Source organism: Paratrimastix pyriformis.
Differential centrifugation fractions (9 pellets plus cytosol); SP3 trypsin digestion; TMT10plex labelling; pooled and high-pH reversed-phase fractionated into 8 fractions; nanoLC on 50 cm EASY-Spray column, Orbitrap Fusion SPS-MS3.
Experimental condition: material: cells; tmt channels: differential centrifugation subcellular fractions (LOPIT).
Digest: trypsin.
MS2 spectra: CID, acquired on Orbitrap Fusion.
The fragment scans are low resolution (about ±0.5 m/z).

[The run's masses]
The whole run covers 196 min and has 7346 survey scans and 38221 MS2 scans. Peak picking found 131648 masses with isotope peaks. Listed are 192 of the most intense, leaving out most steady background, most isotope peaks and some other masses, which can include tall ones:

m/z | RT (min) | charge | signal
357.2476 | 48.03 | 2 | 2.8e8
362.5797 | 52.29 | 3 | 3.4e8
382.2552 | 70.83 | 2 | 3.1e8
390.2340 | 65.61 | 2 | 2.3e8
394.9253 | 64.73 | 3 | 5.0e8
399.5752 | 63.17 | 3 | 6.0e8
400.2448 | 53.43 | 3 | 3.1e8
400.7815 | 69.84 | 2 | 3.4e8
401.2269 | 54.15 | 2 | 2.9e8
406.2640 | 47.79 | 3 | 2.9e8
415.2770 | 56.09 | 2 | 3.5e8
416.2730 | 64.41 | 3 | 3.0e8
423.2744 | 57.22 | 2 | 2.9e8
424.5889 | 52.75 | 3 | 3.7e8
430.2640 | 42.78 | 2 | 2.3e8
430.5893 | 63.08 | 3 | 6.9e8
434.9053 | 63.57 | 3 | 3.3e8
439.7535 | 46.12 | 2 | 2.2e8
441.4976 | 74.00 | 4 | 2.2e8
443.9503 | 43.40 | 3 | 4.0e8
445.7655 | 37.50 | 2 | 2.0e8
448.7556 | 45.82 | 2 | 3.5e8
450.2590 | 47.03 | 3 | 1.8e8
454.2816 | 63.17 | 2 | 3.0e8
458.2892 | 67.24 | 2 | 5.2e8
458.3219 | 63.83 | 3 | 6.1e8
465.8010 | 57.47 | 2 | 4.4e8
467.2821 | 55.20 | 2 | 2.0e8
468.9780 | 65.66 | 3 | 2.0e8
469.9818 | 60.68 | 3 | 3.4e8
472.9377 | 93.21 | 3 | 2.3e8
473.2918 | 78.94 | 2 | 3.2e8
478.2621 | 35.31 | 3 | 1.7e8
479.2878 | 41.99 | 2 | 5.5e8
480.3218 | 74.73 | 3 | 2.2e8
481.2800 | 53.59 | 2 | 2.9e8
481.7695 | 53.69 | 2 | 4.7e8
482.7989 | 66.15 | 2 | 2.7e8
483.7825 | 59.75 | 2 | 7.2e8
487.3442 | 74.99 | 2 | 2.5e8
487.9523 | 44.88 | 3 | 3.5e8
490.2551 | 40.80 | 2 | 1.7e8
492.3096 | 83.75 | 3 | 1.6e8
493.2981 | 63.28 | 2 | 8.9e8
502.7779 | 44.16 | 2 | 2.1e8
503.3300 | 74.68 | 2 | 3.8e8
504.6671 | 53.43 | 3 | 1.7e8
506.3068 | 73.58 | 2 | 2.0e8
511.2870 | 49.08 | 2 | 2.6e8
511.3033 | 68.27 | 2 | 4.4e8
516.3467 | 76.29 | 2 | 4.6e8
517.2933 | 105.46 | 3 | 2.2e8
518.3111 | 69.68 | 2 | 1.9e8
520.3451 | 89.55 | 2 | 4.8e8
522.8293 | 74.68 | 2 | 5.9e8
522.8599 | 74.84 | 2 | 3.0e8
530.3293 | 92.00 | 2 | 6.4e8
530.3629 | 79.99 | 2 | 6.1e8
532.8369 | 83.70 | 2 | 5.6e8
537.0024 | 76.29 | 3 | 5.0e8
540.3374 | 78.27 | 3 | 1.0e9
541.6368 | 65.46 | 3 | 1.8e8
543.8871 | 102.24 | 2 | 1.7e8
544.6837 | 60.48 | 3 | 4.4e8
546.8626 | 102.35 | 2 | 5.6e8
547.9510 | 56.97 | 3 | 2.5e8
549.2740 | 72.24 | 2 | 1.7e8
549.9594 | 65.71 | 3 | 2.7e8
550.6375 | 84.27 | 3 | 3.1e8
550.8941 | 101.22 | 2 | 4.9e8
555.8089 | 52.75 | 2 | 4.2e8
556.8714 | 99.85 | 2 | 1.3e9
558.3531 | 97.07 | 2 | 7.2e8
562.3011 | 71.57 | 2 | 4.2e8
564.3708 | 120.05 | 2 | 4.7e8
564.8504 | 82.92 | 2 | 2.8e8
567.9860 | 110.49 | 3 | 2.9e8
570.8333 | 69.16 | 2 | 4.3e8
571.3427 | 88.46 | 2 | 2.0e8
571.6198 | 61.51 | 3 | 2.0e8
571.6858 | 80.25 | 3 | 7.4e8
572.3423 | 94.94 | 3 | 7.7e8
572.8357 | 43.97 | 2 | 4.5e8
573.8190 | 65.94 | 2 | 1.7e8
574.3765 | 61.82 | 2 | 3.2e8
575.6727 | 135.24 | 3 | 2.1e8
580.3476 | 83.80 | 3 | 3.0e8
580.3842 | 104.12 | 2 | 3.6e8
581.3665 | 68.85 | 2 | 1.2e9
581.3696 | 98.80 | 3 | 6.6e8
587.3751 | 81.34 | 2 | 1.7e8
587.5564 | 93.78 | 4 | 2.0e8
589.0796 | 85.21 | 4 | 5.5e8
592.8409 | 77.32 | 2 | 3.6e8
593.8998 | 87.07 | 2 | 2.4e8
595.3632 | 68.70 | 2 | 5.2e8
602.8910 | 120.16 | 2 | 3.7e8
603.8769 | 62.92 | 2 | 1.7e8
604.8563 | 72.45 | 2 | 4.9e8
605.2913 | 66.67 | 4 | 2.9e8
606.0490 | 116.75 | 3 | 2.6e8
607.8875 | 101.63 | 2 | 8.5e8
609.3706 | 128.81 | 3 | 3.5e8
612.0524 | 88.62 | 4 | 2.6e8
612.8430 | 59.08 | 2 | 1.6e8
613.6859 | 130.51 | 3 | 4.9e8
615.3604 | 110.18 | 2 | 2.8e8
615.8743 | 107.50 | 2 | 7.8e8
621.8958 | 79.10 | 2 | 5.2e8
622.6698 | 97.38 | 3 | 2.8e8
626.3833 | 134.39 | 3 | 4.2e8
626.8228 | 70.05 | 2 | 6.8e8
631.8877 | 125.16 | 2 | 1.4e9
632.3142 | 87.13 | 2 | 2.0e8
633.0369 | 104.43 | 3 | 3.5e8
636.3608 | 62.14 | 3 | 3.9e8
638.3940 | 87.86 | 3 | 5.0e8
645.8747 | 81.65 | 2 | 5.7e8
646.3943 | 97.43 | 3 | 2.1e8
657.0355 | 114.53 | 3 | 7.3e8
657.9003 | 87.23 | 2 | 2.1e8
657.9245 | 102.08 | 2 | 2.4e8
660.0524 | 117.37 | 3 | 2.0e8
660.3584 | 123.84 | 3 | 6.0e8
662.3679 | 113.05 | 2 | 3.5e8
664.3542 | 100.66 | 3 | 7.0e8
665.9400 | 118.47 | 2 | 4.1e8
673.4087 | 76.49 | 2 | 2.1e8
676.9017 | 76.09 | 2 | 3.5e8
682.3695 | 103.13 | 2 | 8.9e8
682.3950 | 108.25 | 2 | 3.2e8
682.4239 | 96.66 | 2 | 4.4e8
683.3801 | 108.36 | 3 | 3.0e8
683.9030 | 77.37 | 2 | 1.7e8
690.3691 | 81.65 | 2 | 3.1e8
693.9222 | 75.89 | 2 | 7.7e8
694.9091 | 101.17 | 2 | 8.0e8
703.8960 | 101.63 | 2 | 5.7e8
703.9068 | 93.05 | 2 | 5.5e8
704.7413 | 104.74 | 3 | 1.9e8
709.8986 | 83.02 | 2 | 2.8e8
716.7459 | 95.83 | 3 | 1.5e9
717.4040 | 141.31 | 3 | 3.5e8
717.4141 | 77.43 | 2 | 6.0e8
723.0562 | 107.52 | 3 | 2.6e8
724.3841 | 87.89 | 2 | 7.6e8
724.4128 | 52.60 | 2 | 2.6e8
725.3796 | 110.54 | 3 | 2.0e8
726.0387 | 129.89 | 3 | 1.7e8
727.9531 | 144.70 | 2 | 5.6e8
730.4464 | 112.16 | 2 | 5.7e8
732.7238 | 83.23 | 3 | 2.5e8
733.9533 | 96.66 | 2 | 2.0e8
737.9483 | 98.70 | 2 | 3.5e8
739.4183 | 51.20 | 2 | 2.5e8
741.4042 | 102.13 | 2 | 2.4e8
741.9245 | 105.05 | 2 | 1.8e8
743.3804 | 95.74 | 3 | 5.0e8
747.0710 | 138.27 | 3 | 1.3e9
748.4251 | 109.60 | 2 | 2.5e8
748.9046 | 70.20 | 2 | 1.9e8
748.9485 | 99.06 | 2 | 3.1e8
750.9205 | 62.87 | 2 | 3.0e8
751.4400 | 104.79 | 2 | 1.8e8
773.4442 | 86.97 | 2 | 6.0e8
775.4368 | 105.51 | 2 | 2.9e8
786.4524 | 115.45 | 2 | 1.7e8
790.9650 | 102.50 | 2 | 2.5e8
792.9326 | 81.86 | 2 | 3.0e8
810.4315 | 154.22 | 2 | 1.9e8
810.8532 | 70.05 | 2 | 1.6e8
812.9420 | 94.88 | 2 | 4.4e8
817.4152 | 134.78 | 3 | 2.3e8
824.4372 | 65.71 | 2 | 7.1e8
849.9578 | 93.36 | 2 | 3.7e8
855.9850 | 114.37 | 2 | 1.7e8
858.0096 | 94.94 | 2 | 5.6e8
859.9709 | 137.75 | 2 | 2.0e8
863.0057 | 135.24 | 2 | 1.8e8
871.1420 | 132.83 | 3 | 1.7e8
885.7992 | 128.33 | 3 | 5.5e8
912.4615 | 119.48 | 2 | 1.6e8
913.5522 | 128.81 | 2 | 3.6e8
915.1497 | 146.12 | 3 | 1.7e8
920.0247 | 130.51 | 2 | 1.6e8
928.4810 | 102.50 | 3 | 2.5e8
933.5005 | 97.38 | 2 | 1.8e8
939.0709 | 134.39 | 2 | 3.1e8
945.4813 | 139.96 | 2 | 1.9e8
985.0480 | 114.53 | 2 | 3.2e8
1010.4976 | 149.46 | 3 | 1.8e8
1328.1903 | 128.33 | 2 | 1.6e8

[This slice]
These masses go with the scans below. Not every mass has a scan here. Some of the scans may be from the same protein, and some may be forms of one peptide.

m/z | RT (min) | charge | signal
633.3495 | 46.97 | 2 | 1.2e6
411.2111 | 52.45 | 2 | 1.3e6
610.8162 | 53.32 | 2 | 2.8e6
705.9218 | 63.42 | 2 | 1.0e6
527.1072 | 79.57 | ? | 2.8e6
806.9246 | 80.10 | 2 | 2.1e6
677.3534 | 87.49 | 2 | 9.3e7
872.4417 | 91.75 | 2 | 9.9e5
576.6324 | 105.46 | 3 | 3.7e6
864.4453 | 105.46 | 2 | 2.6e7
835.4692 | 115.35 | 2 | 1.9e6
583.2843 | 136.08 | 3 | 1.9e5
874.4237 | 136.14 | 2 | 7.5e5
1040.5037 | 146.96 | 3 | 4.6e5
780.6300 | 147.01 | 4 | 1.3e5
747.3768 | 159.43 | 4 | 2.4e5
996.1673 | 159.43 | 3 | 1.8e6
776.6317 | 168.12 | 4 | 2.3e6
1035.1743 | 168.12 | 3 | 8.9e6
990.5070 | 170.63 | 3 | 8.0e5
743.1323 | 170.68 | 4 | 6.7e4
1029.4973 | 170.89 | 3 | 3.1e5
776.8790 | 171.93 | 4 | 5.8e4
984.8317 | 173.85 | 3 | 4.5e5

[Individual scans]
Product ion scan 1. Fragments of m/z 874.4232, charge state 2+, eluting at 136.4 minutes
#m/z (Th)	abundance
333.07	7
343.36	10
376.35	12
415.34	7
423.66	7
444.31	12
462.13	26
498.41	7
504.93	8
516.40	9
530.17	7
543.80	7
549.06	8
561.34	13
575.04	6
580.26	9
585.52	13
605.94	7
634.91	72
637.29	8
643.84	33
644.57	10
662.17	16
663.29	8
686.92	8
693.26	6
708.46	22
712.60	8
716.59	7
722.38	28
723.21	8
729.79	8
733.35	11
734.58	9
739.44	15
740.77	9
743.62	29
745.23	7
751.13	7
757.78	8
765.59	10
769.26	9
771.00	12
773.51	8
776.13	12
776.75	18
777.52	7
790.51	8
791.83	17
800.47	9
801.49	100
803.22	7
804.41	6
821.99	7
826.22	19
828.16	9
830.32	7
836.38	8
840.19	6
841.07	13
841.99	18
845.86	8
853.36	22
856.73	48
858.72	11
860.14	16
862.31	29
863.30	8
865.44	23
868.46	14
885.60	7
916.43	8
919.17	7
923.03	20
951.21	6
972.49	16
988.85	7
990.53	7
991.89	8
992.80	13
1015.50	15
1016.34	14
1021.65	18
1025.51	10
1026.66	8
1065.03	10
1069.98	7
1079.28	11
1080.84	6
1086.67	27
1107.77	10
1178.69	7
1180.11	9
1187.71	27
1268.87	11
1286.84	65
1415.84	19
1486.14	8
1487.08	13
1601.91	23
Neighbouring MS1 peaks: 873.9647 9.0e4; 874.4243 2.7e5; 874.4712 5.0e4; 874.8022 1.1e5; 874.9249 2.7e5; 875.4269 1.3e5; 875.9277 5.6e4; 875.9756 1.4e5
Labelled peaks: 561.34 -> y5, 733.35 -> y7, 739.44 -> b5, 868.46 -> b6, 1015.50 -> b7, 1086.67 -> b8, 1187.71 -> b9, 1286.84 -> b10, 1415.84 -> b11, 1601.91 -> b13, 444.31 -> y4-H2O, 865.44 -> precursor-H2O^2
Best candidate: [TMT6plex]-GFAYAEFATVEDAQ
ID confidence: confident
From: Nucleolin S homeolog (PAPYR_8034, A0ABQ8UBH7)

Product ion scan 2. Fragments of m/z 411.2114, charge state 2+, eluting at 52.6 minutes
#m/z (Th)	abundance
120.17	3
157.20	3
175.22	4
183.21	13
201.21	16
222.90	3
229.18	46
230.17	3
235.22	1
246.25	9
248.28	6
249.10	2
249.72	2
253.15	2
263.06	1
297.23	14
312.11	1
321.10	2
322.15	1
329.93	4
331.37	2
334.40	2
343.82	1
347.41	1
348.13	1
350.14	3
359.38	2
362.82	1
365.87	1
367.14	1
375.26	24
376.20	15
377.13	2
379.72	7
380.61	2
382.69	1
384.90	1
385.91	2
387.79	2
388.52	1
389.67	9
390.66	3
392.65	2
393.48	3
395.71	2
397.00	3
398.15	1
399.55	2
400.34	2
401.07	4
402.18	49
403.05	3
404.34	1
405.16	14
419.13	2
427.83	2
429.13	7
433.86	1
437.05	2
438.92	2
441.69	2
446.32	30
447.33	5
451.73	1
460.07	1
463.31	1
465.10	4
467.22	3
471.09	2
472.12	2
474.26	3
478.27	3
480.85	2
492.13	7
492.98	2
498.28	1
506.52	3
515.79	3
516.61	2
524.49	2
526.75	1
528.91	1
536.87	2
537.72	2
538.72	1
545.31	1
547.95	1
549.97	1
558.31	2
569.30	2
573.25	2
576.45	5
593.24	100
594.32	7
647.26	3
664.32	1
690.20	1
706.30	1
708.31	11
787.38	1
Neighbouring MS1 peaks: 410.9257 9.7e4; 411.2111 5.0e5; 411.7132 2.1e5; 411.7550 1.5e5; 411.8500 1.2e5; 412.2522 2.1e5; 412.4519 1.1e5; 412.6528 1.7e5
Labelled peaks: 175.22 -> y1, 246.25 -> y2, 375.26 -> y3, 446.32 -> y4, 593.24 -> y5, 297.23 -> y5^2, 708.31 -> y6, 229.18 -> b2, 447.33 -> b4, 157.20 -> y1-H2O, 201.21 -> a2, 402.18 -> precursor-H2O^2, 120.17 -> imm(F), 594.32 -> y5 isotope
Best candidate: LDFAEAR
ID confidence: confident
From: Nucleolin S homeolog (PAPYR_8034, A0ABQ8UBH7)

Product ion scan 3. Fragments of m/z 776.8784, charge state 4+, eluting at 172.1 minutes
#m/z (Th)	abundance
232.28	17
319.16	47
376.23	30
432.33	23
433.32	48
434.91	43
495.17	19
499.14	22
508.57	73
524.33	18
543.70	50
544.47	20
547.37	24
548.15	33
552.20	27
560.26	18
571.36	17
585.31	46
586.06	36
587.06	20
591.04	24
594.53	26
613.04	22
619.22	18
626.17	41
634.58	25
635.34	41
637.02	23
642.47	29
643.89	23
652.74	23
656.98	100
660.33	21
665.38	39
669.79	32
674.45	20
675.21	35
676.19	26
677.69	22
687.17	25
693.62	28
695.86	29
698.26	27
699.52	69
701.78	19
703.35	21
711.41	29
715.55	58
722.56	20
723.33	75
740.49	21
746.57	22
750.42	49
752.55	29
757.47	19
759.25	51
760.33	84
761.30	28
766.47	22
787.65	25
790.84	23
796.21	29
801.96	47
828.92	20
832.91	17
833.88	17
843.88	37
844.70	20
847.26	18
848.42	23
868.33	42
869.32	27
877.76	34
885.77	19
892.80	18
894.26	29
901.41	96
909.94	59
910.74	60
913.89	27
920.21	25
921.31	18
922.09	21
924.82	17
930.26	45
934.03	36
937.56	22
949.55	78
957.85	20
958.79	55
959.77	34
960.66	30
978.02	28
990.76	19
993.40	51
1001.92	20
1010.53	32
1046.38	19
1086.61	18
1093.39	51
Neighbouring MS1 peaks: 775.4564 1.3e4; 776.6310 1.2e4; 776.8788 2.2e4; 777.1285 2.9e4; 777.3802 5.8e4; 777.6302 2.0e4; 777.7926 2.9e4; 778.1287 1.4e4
Labelled peaks: 232.28 -> y2, 319.16 -> y3, 432.33 -> y4, 547.37 -> y5, 675.21 -> y7, 752.55 -> y15^2, 909.94 -> y18^2, 868.33 -> b6, 1086.61 -> b8, 901.41 -> b15^2, 993.40 -> b17^2, 1093.39 -> b19^2, 869.32 -> b6 isotope
Best candidate: [TMT6plex]-GFAYAEFATVEDAQ[Deamidated]AALQAMNGADISGR
ID confidence: unlikely
Other candidates: [TMT6plex]-GFAYAEFATVEDAQAALQAMN[Deamidated]GADISGR [unlikely]
Localization is not certain.
From: Nucleolin S homeolog (PAPYR_8034, A0ABQ8UBH7), if the peptide is right

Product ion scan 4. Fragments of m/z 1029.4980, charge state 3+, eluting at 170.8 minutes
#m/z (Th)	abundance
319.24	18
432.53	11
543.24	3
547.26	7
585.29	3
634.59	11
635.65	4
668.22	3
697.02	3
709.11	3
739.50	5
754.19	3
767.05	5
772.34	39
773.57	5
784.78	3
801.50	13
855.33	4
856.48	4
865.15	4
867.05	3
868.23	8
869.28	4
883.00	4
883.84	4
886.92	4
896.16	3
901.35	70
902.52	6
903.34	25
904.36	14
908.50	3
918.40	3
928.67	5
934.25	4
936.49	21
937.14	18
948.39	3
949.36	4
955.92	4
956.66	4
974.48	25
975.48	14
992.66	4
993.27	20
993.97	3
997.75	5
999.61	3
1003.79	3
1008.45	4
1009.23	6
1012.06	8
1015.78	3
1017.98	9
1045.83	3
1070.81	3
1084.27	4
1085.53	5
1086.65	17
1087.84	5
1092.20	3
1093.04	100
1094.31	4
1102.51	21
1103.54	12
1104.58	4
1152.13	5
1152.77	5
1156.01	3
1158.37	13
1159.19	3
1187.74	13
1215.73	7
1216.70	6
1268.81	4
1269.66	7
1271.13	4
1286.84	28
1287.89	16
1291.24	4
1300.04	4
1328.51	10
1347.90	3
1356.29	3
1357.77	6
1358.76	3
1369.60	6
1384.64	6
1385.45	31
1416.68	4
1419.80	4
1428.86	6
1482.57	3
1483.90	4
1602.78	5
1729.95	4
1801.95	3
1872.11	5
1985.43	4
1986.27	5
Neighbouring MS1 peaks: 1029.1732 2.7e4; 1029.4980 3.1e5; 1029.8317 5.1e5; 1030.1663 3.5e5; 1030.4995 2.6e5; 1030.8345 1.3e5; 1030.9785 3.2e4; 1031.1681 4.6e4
Against scan 1, this peptide measures about 1338.64 Da heavier. The peaks in common include scan 1's b5, b7, b8 and b9.
Labelled peaks: 319.24 -> y3, 432.53 -> y4, 547.26 -> y5, 772.34 -> y8, 903.34 -> y9, 974.48 -> y10, 1102.51 -> y11, 1215.73 -> y12, 1357.77 -> y14, 739.50 -> b5, 1015.78 -> b7, 1086.65 -> b8, 1187.74 -> b9, 801.50 -> b13^2, 1729.95 -> b14, 1872.11 -> b16, 936.49 -> b16^2, 993.27 -> b17^2, 1093.04 -> b19^2, 1158.37 -> b20^2, 1328.51 -> b24^2, 1085.53 -> y11-NH3, 901.35 -> b15^2 or y18^2, 1286.84 -> b10 or y13, 904.36 -> y9 isotope, 975.48 -> y10 isotope, 1087.84 -> b8 isotope, 1103.54 -> y11 isotope, 1216.70 -> y12 isotope, 1358.76 -> y14 isotope
Best candidate: [TMT6plex]-GFAYAEFATVEDAQAALQAMN[Ammonia-loss]GADISGR
ID confidence: likely
From: Nucleolin S homeolog (PAPYR_8034, A0ABQ8UBH7), if the peptide is right

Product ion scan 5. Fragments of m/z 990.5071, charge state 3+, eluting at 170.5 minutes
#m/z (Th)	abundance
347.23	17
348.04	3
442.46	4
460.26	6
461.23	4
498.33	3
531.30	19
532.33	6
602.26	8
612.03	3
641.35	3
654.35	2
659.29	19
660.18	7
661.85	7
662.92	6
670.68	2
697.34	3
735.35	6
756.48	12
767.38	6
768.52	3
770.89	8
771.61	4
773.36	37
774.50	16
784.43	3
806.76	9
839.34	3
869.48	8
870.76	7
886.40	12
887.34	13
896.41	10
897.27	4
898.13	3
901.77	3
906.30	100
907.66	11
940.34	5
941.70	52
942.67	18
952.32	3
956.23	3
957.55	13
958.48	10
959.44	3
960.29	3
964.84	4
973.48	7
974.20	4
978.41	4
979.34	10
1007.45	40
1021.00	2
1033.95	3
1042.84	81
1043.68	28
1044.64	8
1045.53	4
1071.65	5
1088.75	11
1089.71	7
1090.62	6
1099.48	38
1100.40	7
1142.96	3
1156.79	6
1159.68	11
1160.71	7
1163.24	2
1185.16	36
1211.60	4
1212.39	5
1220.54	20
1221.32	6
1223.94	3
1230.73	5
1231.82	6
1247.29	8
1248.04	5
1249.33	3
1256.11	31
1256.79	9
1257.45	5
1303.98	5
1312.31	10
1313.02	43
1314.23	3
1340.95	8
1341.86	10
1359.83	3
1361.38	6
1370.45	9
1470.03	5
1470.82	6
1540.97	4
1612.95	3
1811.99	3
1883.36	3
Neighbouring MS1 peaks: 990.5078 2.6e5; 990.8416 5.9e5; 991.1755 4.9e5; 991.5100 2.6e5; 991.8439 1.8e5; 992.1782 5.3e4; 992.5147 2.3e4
Labelled peaks: 347.23 -> y3, 460.26 -> y4, 531.30 -> y5, 602.26 -> y6, 659.29 -> y7, 773.36 -> y8, 886.40 -> y9, 957.55 -> y10, 1088.75 -> y11, 1159.68 -> y12, 1230.73 -> y13, 654.35 -> b4, 767.38 -> b5, 896.41 -> b6, 1540.97 -> b12, 770.89 -> b12^2, 906.30 -> b15^2, 941.70 -> b16^2, 1007.45 -> b17^2, 1042.84 -> b18^2, 1099.48 -> b19^2, 1220.54 -> b22^2, 1256.11 -> b23^2, 1312.31 -> b24^2, 641.35 -> y7-H2O, 756.48 -> y8-NH3, 869.48 -> y9-NH3, 1071.65 -> y11-NH3, 806.76 -> b13^2 or y17-H2O^2, 532.33 -> y5 isotope, 660.18 -> y7 isotope, 768.52 -> b5 isotope, 774.50 -> y8 isotope, 897.27 -> b6 isotope, 958.48 -> y10 isotope, 1089.71 -> y11 isotope, 1160.71 -> y12 isotope
Best candidate: [TMT6plex]-GFGYIEFPTVEAAQAAMALNGAAIDGR
ID confidence: confident
From: Nucleolin S homeolog (PAPYR_8034, A0ABQ8UBH7)

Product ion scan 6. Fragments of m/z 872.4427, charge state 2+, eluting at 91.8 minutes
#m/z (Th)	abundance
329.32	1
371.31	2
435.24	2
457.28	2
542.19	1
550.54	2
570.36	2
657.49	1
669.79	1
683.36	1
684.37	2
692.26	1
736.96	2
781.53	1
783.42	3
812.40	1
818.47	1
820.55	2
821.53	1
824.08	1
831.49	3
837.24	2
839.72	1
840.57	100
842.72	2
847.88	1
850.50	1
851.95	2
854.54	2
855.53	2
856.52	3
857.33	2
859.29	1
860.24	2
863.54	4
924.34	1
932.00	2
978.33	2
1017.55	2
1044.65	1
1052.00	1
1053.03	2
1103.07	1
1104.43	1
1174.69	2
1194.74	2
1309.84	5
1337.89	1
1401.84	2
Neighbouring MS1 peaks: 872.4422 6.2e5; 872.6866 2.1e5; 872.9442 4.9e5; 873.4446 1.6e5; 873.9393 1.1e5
Labelled peaks: 550.54 -> y4, 1174.69 -> y10, 1401.84 -> y13, 570.36 -> b4, 1194.74 -> b10, 1309.84 -> b11, 863.54 -> precursor-H2O^2
Best candidate: [TMT6plex]-IGGLSYSASEDM[Oxidation]IR
ID confidence: probable
From: Nucleolin S homeolog (PAPYR_8034, A0ABQ8UBH7)

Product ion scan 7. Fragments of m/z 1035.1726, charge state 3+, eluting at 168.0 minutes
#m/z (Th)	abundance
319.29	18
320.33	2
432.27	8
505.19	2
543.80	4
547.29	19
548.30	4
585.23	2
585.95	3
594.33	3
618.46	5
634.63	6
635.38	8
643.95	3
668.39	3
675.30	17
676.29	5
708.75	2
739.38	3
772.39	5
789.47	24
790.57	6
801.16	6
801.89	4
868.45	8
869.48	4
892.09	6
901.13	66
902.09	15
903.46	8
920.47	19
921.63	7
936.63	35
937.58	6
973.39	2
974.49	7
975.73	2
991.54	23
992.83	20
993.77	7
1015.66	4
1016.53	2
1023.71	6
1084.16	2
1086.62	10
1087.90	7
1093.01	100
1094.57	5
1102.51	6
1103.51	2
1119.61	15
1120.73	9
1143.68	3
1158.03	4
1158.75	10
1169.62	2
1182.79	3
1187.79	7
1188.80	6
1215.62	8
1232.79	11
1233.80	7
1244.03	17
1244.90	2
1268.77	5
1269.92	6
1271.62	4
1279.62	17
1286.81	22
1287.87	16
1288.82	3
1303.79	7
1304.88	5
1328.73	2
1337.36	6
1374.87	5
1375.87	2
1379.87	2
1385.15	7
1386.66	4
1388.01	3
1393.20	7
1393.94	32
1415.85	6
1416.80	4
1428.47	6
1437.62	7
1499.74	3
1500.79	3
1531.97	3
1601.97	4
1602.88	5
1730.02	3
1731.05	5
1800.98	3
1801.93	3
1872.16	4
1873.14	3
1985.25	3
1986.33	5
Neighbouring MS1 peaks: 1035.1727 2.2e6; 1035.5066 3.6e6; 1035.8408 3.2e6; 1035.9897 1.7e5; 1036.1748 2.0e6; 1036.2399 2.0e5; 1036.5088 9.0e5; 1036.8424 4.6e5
Against scan 1, this peptide measures about 1355.66 Da heavier. Recurring here: scan 1's b5, b6, b7, b8, b9, b10, b11 and b13.
Labelled peaks: 319.29 -> y3, 432.27 -> y4, 547.29 -> y5, 618.46 -> y6, 675.30 -> y7, 789.47 -> y8, 920.47 -> y9, 991.54 -> y10, 1119.61 -> y11, 1232.79 -> y12, 1303.79 -> y13, 1374.87 -> y14, 668.39 -> b4, 739.38 -> b5, 868.45 -> b6, 1015.66 -> b7, 1086.62 -> b8, 1187.79 -> b9, 1286.81 -> b10, 1415.85 -> b11, 1601.97 -> b13, 1730.02 -> b14, 1800.98 -> b15, 901.13 -> b15^2, 1872.16 -> b16, 936.63 -> b16^2, 1985.25 -> b17, 992.83 -> b17^2, 1093.01 -> b19^2, 1244.03 -> b22^2, 1393.20 -> b25^2, 772.39 -> y8-NH3, 903.46 -> y9-NH3, 974.49 -> y10-NH3, 1169.62 -> b9-H2O, 1268.77 -> b10-H2O, 548.30 -> y5 isotope, 676.29 -> y7 isotope, 790.57 -> y8 isotope, 869.48 -> b6 isotope, 921.63 -> y9 isotope, 1016.53 -> b7 isotope, 1120.73 -> y11 isotope, 1188.80 -> b9 isotope, 1233.80 -> y12 isotope, 1287.87 -> b10 isotope, 1304.88 -> y13 isotope, 1375.87 -> y14 isotope, 1416.80 -> b11 isotope, 1602.88 -> b13 isotope, 1801.93 -> b15 isotope, 1873.14 -> b16 isotope
Best candidate: [TMT6plex]-GFAYAEFATVEDAQAALQAMNGADISGR
ID confidence: confident
From: Nucleolin S homeolog (PAPYR_8034, A0ABQ8UBH7)

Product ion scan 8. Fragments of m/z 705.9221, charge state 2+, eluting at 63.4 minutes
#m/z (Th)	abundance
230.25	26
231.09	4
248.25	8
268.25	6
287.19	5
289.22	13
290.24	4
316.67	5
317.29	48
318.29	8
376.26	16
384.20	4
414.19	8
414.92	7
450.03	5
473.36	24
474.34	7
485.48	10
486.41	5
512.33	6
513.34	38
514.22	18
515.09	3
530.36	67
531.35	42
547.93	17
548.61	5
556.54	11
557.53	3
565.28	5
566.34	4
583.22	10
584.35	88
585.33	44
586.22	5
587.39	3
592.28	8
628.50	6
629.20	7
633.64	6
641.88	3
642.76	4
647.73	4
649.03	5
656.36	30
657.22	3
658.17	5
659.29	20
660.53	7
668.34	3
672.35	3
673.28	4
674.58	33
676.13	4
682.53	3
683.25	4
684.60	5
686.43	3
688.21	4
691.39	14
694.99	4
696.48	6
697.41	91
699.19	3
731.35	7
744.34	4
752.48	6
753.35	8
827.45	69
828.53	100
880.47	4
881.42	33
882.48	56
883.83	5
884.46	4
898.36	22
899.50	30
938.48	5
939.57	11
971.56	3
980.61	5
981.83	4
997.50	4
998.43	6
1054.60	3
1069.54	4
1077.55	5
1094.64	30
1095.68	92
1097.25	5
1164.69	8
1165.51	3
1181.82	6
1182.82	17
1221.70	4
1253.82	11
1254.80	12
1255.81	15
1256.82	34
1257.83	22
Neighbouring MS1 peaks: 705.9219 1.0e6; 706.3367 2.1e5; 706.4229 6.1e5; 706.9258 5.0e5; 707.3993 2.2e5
Labelled peaks: 376.26 -> y1, 473.36 -> y2, 530.36 -> y3, 659.29 -> y4, 827.45 -> y6, 997.50 -> y8, 1094.64 -> y9, 547.93 -> y9^2, 317.29 -> b1, 513.34 -> b3, 584.35 -> b4, 752.48 -> b6, 881.42 -> b7, 938.48 -> b8, 512.33 -> y3-H2O, 880.47 -> y7-H2O, 980.61 -> y8-NH3, 289.22 -> a1, 474.34 -> y2 isotope, 585.33 -> b4 isotope
Best candidate: [TMT6plex]-SPVAPAEGPK[TMT6plex]
ID confidence: confident
From: Nucleolin S homeolog (PAPYR_8034, A0ABQ8UBH7)

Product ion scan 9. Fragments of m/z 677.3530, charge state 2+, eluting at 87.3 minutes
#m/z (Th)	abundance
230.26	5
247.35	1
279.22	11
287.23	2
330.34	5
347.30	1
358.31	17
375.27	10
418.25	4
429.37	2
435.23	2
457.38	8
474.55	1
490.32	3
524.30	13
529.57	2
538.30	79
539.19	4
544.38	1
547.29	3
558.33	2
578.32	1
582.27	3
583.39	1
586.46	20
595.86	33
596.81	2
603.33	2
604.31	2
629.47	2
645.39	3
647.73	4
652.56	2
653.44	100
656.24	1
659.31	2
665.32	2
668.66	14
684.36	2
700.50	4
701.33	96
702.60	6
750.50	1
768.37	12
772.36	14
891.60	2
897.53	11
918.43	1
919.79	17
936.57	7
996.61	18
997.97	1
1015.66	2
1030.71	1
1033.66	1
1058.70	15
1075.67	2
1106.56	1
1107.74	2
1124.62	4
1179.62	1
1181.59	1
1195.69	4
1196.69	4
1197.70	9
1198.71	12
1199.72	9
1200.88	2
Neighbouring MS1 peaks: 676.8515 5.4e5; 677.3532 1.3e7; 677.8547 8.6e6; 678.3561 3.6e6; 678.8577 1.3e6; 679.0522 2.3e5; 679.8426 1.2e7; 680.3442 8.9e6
Labelled peaks: 279.22 -> y2, 582.27 -> y4, 653.44 -> y5, 768.37 -> y6, 897.53 -> y7, 996.61 -> y8, 358.31 -> b1, 457.38 -> b2, 586.46 -> b3, 701.33 -> b4, 772.36 -> b5, 1075.67 -> b7, 538.30 -> b7^2, 418.25 -> y3-NH3, 1058.70 -> b7-NH3, 330.34 -> a1, 429.37 -> a2, 668.66 -> precursor-H2O^2, 583.39 -> y4 isotope
Best candidate: [TMT6plex]-QVEDAFRPY
ID confidence: confident
From: Nucleolin S homeolog (PAPYR_8034, A0ABQ8UBH7)

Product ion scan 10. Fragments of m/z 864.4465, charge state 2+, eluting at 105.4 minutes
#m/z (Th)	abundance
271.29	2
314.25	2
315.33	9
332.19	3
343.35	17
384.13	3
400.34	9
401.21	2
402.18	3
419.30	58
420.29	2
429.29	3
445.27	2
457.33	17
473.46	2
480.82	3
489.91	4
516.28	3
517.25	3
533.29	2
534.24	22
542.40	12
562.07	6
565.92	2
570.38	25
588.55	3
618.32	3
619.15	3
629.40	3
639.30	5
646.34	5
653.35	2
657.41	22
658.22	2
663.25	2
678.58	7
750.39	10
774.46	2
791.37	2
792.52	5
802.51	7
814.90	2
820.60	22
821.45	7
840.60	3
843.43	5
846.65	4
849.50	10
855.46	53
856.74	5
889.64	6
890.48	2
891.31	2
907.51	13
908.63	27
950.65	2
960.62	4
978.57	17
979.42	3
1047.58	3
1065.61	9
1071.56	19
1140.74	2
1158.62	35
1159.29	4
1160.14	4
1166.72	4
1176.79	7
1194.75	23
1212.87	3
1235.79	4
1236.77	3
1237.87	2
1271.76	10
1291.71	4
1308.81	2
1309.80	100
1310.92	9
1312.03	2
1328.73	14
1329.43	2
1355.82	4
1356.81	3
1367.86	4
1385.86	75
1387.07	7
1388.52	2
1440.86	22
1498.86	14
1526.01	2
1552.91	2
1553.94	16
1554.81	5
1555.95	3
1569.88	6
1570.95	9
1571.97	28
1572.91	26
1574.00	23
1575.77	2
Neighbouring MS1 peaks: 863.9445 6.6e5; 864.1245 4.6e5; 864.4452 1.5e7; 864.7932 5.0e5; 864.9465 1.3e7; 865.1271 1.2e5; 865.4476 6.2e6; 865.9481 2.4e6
Compared with scan 6, this peptide measures about 15.99 Da lighter. Shared peaks include that scan's b4, b10 and b11. Shifted by that mass: scan 6's y4 to 534.24, y10 to 1158.62, y13 to 1385.86.
Labelled peaks: 419.30 -> y3, 534.24 -> y4, 663.25 -> y5, 750.39 -> y6, 908.63 -> y8, 1071.56 -> y9, 1158.62 -> y10, 1271.76 -> y11, 1328.73 -> y12, 1385.86 -> y13, 343.35 -> b1, 400.34 -> b2, 457.33 -> b3, 570.38 -> b4, 657.41 -> b5, 820.60 -> b6, 907.51 -> b7, 978.57 -> b8, 1065.61 -> b9, 1194.75 -> b10, 1309.80 -> b11, 1440.86 -> b12, 1553.94 -> b13, 271.29 -> y2-NH3, 516.28 -> y4-H2O, 517.25 -> y4-NH3, 646.34 -> y5-NH3, 1367.86 -> y13-H2O, 802.51 -> b6-H2O, 889.64 -> b7-H2O, 960.62 -> b8-H2O, 1047.58 -> b9-H2O, 1176.79 -> b10-H2O, 1291.71 -> b11-H2O, 315.33 -> a1, 429.29 -> a3, 542.40 -> a4, 629.40 -> a5, 792.52 -> a6, 1166.72 -> a10, 855.46 -> precursor-H2O^2, 401.21 -> b2 isotope, 420.29 -> y3 isotope, 658.22 -> b5 isotope, 979.42 -> b8 isotope, 1310.92 -> b11 isotope, 1554.81 -> b13 isotope
Best candidate: [TMT6plex]-IGGLSYSASEDMIR
ID confidence: confident
From: Nucleolin S homeolog (PAPYR_8034, A0ABQ8UBH7)

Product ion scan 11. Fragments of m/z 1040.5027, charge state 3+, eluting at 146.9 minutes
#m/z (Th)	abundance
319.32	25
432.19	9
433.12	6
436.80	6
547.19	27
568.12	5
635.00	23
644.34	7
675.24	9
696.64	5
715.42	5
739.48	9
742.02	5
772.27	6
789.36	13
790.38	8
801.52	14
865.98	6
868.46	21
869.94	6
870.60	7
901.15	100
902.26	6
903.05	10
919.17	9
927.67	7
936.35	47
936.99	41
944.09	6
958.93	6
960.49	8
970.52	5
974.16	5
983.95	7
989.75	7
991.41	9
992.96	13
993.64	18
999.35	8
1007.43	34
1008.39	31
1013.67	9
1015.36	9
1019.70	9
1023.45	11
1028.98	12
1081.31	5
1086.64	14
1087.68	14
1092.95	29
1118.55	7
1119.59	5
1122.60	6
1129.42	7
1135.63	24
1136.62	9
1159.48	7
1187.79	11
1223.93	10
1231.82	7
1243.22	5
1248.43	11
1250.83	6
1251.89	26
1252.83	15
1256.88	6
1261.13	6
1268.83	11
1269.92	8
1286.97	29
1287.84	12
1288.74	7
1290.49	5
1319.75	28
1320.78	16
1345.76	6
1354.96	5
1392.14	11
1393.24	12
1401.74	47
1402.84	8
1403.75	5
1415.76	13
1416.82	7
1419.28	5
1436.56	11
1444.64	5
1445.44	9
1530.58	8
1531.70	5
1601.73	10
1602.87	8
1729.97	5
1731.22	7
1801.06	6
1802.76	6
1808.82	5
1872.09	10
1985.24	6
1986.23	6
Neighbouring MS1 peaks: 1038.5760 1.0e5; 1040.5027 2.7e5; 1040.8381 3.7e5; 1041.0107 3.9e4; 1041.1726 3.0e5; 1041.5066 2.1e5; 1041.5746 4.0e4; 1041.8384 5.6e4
Compared with scan 7, this peptide measures about 15.99 Da heavier. The peaks in common include that scan's b17, b17^2, b19^2, y3, y4, y5, y7 and y8. Moved by the same mass, divided by the ion's charge: that scan's b22^2 to 1251.89, y9 to 936.35, y10 to 1007.43, y11 to 1135.63, y12 to 1248.43.
Labelled peaks: 319.32 -> y3, 432.19 -> y4, 547.19 -> y5, 675.24 -> y7, 789.36 -> y8, 936.35 -> y9, 1007.43 -> y10, 1135.63 -> y11, 1248.43 -> y12, 1319.75 -> y13, 739.48 -> b5, 868.46 -> b6, 1015.36 -> b7, 1086.64 -> b8, 1187.79 -> b9, 1415.76 -> b11, 1530.58 -> b12, 1601.73 -> b13, 801.52 -> b13^2, 1729.97 -> b14, 1801.06 -> b15, 901.15 -> b15^2, 1872.09 -> b16, 1985.24 -> b17, 992.96 -> b17^2, 1092.95 -> b19^2, 1251.89 -> b22^2, 1444.64 -> b26^2, 1118.55 -> y11-NH3, 1268.83 -> b10-H2O, 927.67 -> b16-H2O^2, 1392.14 -> b25-H2O^2, 1286.97 -> b23^2 or b10, 790.38 -> y8 isotope, 1119.59 -> y11-NH3 isotope, 1136.62 -> y11 isotope, 1269.92 -> b10-H2O isotope, 1320.78 -> y13 isotope, 1416.82 -> b11 isotope, 1531.70 -> b12 isotope, 1602.87 -> b13 isotope, 1986.23 -> b17 isotope
Best candidate: [TMT6plex]-GFAYAEFATVEDAQAALQAM[Oxidation]NGADISGR
ID confidence: confident
From: Nucleolin S homeolog (PAPYR_8034, A0ABQ8UBH7)

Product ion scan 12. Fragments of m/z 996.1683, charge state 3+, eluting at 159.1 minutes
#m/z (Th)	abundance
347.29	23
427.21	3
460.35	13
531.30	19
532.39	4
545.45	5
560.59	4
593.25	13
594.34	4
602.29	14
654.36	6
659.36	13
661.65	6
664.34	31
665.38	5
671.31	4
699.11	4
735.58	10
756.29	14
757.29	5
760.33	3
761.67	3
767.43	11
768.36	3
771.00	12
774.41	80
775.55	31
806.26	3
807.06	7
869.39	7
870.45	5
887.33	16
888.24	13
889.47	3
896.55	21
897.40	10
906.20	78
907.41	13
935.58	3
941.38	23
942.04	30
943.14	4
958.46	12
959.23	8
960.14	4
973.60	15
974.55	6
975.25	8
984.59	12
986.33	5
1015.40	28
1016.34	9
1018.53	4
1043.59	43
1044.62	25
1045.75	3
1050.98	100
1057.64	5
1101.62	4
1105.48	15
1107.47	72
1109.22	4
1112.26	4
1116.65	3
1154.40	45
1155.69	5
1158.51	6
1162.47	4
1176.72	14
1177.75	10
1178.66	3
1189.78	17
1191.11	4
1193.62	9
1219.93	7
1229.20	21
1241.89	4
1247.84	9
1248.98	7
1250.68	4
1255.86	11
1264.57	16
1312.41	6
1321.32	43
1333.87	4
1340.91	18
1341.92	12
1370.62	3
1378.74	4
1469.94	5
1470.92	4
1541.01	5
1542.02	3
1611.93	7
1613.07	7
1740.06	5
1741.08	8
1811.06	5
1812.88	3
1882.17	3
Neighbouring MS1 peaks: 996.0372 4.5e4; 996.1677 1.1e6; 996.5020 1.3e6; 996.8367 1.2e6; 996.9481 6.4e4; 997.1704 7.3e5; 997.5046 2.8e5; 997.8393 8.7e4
Relative to scan 5, the neutral mass is about 16.98 Da heavier. The peaks in common include that scan's b12, b12^2, b15^2, y3, y4, y5, y6 and y7. Moved by the same mass, divided by the ion's charge: scan 5's b18^2 to 1050.98, b19^2 to 1107.47, b23^2 to 1264.57, y11 to 1105.48, y12 to 1176.72.
Labelled peaks: 347.29 -> y3, 460.35 -> y4, 531.30 -> y5, 602.29 -> y6, 659.36 -> y7, 774.41 -> y8, 887.33 -> y9, 958.46 -> y10, 1105.48 -> y11, 1176.72 -> y12, 1247.84 -> y13, 654.36 -> b4, 767.43 -> b5, 896.55 -> b6, 1043.59 -> b7, 1340.91 -> b10, 1469.94 -> b11, 735.58 -> b11^2, 1541.01 -> b12, 771.00 -> b12^2, 1611.93 -> b13, 1740.06 -> b14, 1811.06 -> b15, 906.20 -> b15^2, 1882.17 -> b16, 1015.40 -> b17^2, 1050.98 -> b18^2, 1107.47 -> b19^2, 1264.57 -> b23^2, 756.29 -> y8-H2O, 869.39 -> y9-H2O, 1155.69 -> b20-H2O^2, 941.38 -> b16^2 or y10-NH3, 532.39 -> y5 isotope, 757.29 -> y8-H2O isotope, 768.36 -> b5 isotope, 775.55 -> y8 isotope, 897.40 -> b6 isotope, 1044.62 -> b7 isotope, 1177.75 -> y12 isotope, 1248.98 -> y13 isotope, 1341.92 -> b10 isotope, 1470.92 -> b11 isotope, 1542.02 -> b12 isotope, 1613.07 -> b13 isotope
Best candidate: [TMT6plex]-GFGYIEFPTVEAAQAAM[Oxidation]ALN[Deamidated]GAAIDGR
ID confidence: confident
From: Nucleolin S homeolog (PAPYR_8034, A0ABQ8UBH7)

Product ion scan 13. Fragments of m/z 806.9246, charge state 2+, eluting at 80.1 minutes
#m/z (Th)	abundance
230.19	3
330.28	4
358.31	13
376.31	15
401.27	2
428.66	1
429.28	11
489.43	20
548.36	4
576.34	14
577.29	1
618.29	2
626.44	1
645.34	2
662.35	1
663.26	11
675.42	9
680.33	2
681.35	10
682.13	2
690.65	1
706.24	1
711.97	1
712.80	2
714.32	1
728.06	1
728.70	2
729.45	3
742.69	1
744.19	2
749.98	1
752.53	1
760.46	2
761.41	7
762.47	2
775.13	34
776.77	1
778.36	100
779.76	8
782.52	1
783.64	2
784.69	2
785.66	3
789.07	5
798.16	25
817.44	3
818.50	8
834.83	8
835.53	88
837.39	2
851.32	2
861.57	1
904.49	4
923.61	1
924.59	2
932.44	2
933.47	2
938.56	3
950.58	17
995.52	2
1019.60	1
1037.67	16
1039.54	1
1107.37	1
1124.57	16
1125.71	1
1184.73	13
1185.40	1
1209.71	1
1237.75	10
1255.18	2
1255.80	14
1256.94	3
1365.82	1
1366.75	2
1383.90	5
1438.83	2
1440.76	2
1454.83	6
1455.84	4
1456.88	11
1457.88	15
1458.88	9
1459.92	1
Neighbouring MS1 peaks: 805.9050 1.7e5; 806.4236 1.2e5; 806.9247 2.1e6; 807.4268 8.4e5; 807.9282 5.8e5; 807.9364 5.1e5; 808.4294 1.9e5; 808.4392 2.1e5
Labelled peaks: 376.31 -> y1, 489.43 -> y2, 675.42 -> y4, 835.53 -> y5, 950.58 -> y6, 1037.67 -> y7, 1184.73 -> y8, 1255.80 -> y9, 358.31 -> b1, 429.28 -> b2, 576.34 -> b3, 663.26 -> b4, 778.36 -> b5, 938.56 -> b6, 1124.57 -> b8, 817.44 -> y5-H2O, 818.50 -> y5-NH3, 933.47 -> y6-NH3, 761.41 -> b5-NH3, 330.28 -> a1, 401.27 -> a2, 548.36 -> a3, 1237.75 -> b9 or y9-H2O, 798.16 -> precursor-H2O^2, 577.29 -> b3 isotope, 762.47 -> b5-NH3 isotope, 1125.71 -> b8 isotope, 1256.94 -> y9 isotope
Best candidate: [TMT6plex]-QAFSN[Deamidated]C[Carbamidomethyl]GEIK[TMT6plex]
ID confidence: confident
From: Nucleolin S homeolog (PAPYR_8034, A0ABQ8UBH7)

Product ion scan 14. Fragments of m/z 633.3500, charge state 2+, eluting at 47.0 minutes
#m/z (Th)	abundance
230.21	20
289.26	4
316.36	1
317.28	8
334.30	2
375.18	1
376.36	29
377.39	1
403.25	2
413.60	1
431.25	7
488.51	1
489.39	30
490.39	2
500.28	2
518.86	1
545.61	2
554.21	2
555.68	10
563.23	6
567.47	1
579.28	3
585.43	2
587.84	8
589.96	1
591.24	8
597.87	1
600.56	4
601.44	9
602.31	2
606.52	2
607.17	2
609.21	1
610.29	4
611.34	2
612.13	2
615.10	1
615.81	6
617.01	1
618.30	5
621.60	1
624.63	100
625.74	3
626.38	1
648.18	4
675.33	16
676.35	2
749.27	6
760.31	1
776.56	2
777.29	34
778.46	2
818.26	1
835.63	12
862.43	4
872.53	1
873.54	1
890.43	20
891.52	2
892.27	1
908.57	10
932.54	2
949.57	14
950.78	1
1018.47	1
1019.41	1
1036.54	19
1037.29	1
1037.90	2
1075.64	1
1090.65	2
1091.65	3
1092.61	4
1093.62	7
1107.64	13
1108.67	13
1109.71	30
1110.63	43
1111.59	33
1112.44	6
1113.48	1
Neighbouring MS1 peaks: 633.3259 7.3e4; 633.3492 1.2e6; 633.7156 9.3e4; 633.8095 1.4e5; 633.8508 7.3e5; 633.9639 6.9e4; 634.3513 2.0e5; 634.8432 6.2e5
Against scan 13, this peptide measures about 347.15 Da lighter. Recurring here: scan 13's y1, y2, y4 and y5. Shifted by that mass: scan 13's b5 to 431.25 (b2 here), b6 to 591.24 (b3 here), b8 to 777.29 (b5 here).
Labelled peaks: 376.36 -> y1, 489.39 -> y2, 618.30 -> y3, 675.33 -> y4, 835.63 -> y5, 949.57 -> y6, 317.28 -> b1, 431.25 -> b2, 591.24 -> b3, 648.18 -> b4, 777.29 -> b5, 890.43 -> b6, 601.44 -> y3-NH3, 932.54 -> y6-NH3, 289.26 -> a1, 403.25 -> a2, 563.23 -> a3, 749.27 -> a5, 862.43 -> a6, 624.63 -> precursor-H2O^2, 377.39 -> y1 isotope, 490.39 -> y2 isotope, 602.31 -> y3-NH3 isotope, 676.35 -> y4 isotope, 778.46 -> b5 isotope, 891.52 -> b6 isotope
Best candidate: [TMT6plex]-SNC[Carbamidomethyl]GEIK[TMT6plex]
ID confidence: confident
From: Nucleolin S homeolog (PAPYR_8034, A0ABQ8UBH7)

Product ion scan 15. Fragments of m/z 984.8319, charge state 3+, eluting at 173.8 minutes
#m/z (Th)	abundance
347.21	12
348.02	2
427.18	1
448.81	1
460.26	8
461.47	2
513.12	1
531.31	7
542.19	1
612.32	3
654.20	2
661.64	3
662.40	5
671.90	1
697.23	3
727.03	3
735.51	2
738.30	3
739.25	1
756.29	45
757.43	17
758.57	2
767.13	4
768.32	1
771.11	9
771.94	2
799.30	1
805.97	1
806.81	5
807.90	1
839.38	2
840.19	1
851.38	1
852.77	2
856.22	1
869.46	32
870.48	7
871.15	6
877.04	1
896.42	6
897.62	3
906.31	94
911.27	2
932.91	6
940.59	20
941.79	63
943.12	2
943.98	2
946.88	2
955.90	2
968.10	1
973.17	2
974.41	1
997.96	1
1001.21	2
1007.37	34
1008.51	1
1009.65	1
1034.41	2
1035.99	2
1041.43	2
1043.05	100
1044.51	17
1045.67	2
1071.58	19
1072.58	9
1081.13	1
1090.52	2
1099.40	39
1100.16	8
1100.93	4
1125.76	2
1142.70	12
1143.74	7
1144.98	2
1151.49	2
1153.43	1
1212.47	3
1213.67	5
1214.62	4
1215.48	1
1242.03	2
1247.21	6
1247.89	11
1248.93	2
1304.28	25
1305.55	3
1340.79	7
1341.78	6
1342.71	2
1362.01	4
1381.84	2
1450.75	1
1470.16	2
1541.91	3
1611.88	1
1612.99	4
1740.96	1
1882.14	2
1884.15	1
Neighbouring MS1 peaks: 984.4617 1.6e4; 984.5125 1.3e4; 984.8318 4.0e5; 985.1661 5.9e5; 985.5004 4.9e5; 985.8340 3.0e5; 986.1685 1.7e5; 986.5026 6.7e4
Relative to scan 5, this peptide measures about 17.03 Da lighter. Recurring here: that scan's b12^2, b15^2, b16^2, b17^2, b19^2, y3, y4 and y5. Shifted by that mass, divided by the ion's charge: scan 5's b23^2 to 1247.21, y8 to 756.29, y9 to 869.46, y10 to 940.59, y11 to 1071.58.
Labelled peaks: 347.21 -> y3, 460.26 -> y4, 531.31 -> y5, 756.29 -> y8, 869.46 -> y9, 940.59 -> y10, 1071.58 -> y11, 1142.70 -> y12, 1213.67 -> y13, 896.42 -> b6, 1340.79 -> b10, 771.11 -> b12^2, 1611.88 -> b13, 906.31 -> b15^2, 941.79 -> b16^2, 1007.37 -> b17^2, 1099.40 -> b19^2, 1247.21 -> b23^2, 738.30 -> y8-H2O, 662.40 -> y14-H2O^2, 739.25 -> y8-H2O isotope, 757.43 -> y8 isotope, 897.62 -> b6 isotope, 1072.58 -> y11 isotope, 1143.74 -> y12 isotope, 1214.62 -> y13 isotope
Best candidate: [TMT6plex]-GFGYIEFPTVEAAQAAMALN[Ammonia-loss]GAAIDGR
ID confidence: likely
From: Nucleolin S homeolog (PAPYR_8034, A0ABQ8UBH7), if the peptide is right

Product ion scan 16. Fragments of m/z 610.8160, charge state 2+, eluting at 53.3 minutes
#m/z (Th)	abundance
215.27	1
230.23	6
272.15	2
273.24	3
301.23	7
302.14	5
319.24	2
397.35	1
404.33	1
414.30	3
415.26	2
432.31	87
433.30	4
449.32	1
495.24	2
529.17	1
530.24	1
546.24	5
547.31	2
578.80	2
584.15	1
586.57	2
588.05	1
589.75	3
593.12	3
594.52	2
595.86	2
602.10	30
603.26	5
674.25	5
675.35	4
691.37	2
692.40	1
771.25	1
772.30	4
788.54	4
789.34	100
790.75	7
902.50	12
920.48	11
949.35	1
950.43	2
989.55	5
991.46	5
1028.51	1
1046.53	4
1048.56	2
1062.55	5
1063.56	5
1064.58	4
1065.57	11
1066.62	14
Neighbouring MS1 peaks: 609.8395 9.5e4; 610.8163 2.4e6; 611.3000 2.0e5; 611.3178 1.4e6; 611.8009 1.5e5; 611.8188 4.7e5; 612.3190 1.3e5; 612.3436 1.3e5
Relative to scan 7, the neutral mass is about 1882.88 Da lighter. The peaks in common include that scan's y3, y4, y8 and y9.
Labelled peaks: 319.24 -> y3, 432.31 -> y4, 789.34 -> y8, 920.48 -> y9, 546.24 -> b3, 674.25 -> b5, 902.50 -> b7, 989.55 -> b8, 1046.53 -> b9, 273.24 -> a1, 602.10 -> precursor-H2O^2, 433.30 -> y4 isotope
Best candidate: [TMT6plex]-AMNGADISGR
ID confidence: confident
From: Nucleolin S homeolog (PAPYR_8034, A0ABQ8UBH7)

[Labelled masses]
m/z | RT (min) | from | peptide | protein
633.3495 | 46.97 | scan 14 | [TMT6plex]-SNC[Carbamidomethyl]GEIK[TMT6plex] | Nucleolin S homeolog (A0ABQ8UBH7)
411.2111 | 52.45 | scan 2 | LDFAEAR | Nucleolin S homeolog (A0ABQ8UBH7)
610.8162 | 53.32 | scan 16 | [TMT6plex]-AMNGADISGR | Nucleolin S homeolog (A0ABQ8UBH7)
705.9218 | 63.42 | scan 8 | [TMT6plex]-SPVAPAEGPK[TMT6plex] | Nucleolin S homeolog (A0ABQ8UBH7)
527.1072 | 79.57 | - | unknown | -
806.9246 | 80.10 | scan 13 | [TMT6plex]-QAFSN[Deamidated]C[Carbamidomethyl]GEIK[TMT6plex] | Nucleolin S homeolog (A0ABQ8UBH7)
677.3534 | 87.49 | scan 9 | [TMT6plex]-QVEDAFRPY | Nucleolin S homeolog (A0ABQ8UBH7)
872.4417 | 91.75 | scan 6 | [TMT6plex]-IGGLSYSASEDM[Oxidation]IR | Nucleolin S homeolog (A0ABQ8UBH7)
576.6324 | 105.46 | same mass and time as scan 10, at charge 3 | [TMT6plex]-IGGLSYSASEDMIR | Nucleolin S homeolog (A0ABQ8UBH7)
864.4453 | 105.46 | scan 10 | [TMT6plex]-IGGLSYSASEDMIR | Nucleolin S homeolog (A0ABQ8UBH7)
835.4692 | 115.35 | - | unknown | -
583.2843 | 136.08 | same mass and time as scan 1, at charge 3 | [TMT6plex]-GFAYAEFATVEDAQ | Nucleolin S homeolog (A0ABQ8UBH7)
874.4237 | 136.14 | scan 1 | [TMT6plex]-GFAYAEFATVEDAQ | Nucleolin S homeolog (A0ABQ8UBH7)
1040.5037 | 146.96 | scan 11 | [TMT6plex]-GFAYAEFATVEDAQAALQAM[Oxidation]NGADISGR | Nucleolin S homeolog (A0ABQ8UBH7)
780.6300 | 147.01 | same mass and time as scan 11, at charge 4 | [TMT6plex]-GFAYAEFATVEDAQAALQAM[Oxidation]NGADISGR | Nucleolin S homeolog (A0ABQ8UBH7)
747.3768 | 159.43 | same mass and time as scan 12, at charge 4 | [TMT6plex]-GFGYIEFPTVEAAQAAM[Oxidation]ALN[Deamidated]GAAIDGR | Nucleolin S homeolog (A0ABQ8UBH7)
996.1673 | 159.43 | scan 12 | [TMT6plex]-GFGYIEFPTVEAAQAAM[Oxidation]ALN[Deamidated]GAAIDGR | Nucleolin S homeolog (A0ABQ8UBH7)
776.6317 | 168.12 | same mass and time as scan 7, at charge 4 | [TMT6plex]-GFAYAEFATVEDAQAALQAMNGADISGR | Nucleolin S homeolog (A0ABQ8UBH7)
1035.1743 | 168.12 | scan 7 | [TMT6plex]-GFAYAEFATVEDAQAALQAMNGADISGR | Nucleolin S homeolog (A0ABQ8UBH7)
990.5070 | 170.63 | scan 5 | [TMT6plex]-GFGYIEFPTVEAAQAAMALNGAAIDGR | Nucleolin S homeolog (A0ABQ8UBH7)
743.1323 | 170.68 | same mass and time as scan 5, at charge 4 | [TMT6plex]-GFGYIEFPTVEAAQAAMALNGAAIDGR | Nucleolin S homeolog (A0ABQ8UBH7)
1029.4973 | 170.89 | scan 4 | [TMT6plex]-GFAYAEFATVEDAQAALQAMN[Ammonia-loss]GADISGR (uncertain) | Nucleolin S homeolog (A0ABQ8UBH7), if the peptide is right
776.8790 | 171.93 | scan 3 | [TMT6plex]-GFAYAEFATVEDAQ[Deamidated]AALQAMNGADISGR (only a guess) | Nucleolin S homeolog (A0ABQ8UBH7), if the peptide is right
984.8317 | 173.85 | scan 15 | [TMT6plex]-GFGYIEFPTVEAAQAAMALN[Ammonia-loss]GAAIDGR (uncertain) | Nucleolin S homeolog (A0ABQ8UBH7), if the peptide is right

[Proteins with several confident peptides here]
- Scans 1, 2, 5, 6, 7, 8, 9, 10, 11, 12, 13, 14 and 16: 10 peptides of Nucleolin S homeolog (PAPYR_8034, A0ABQ8UBH7). These scans cover residues 277-285, 303-330, 362-385, 399-425, 429-435 and 442-451 of its 562 residues. Scans 3, 4 and 15 may belong here too.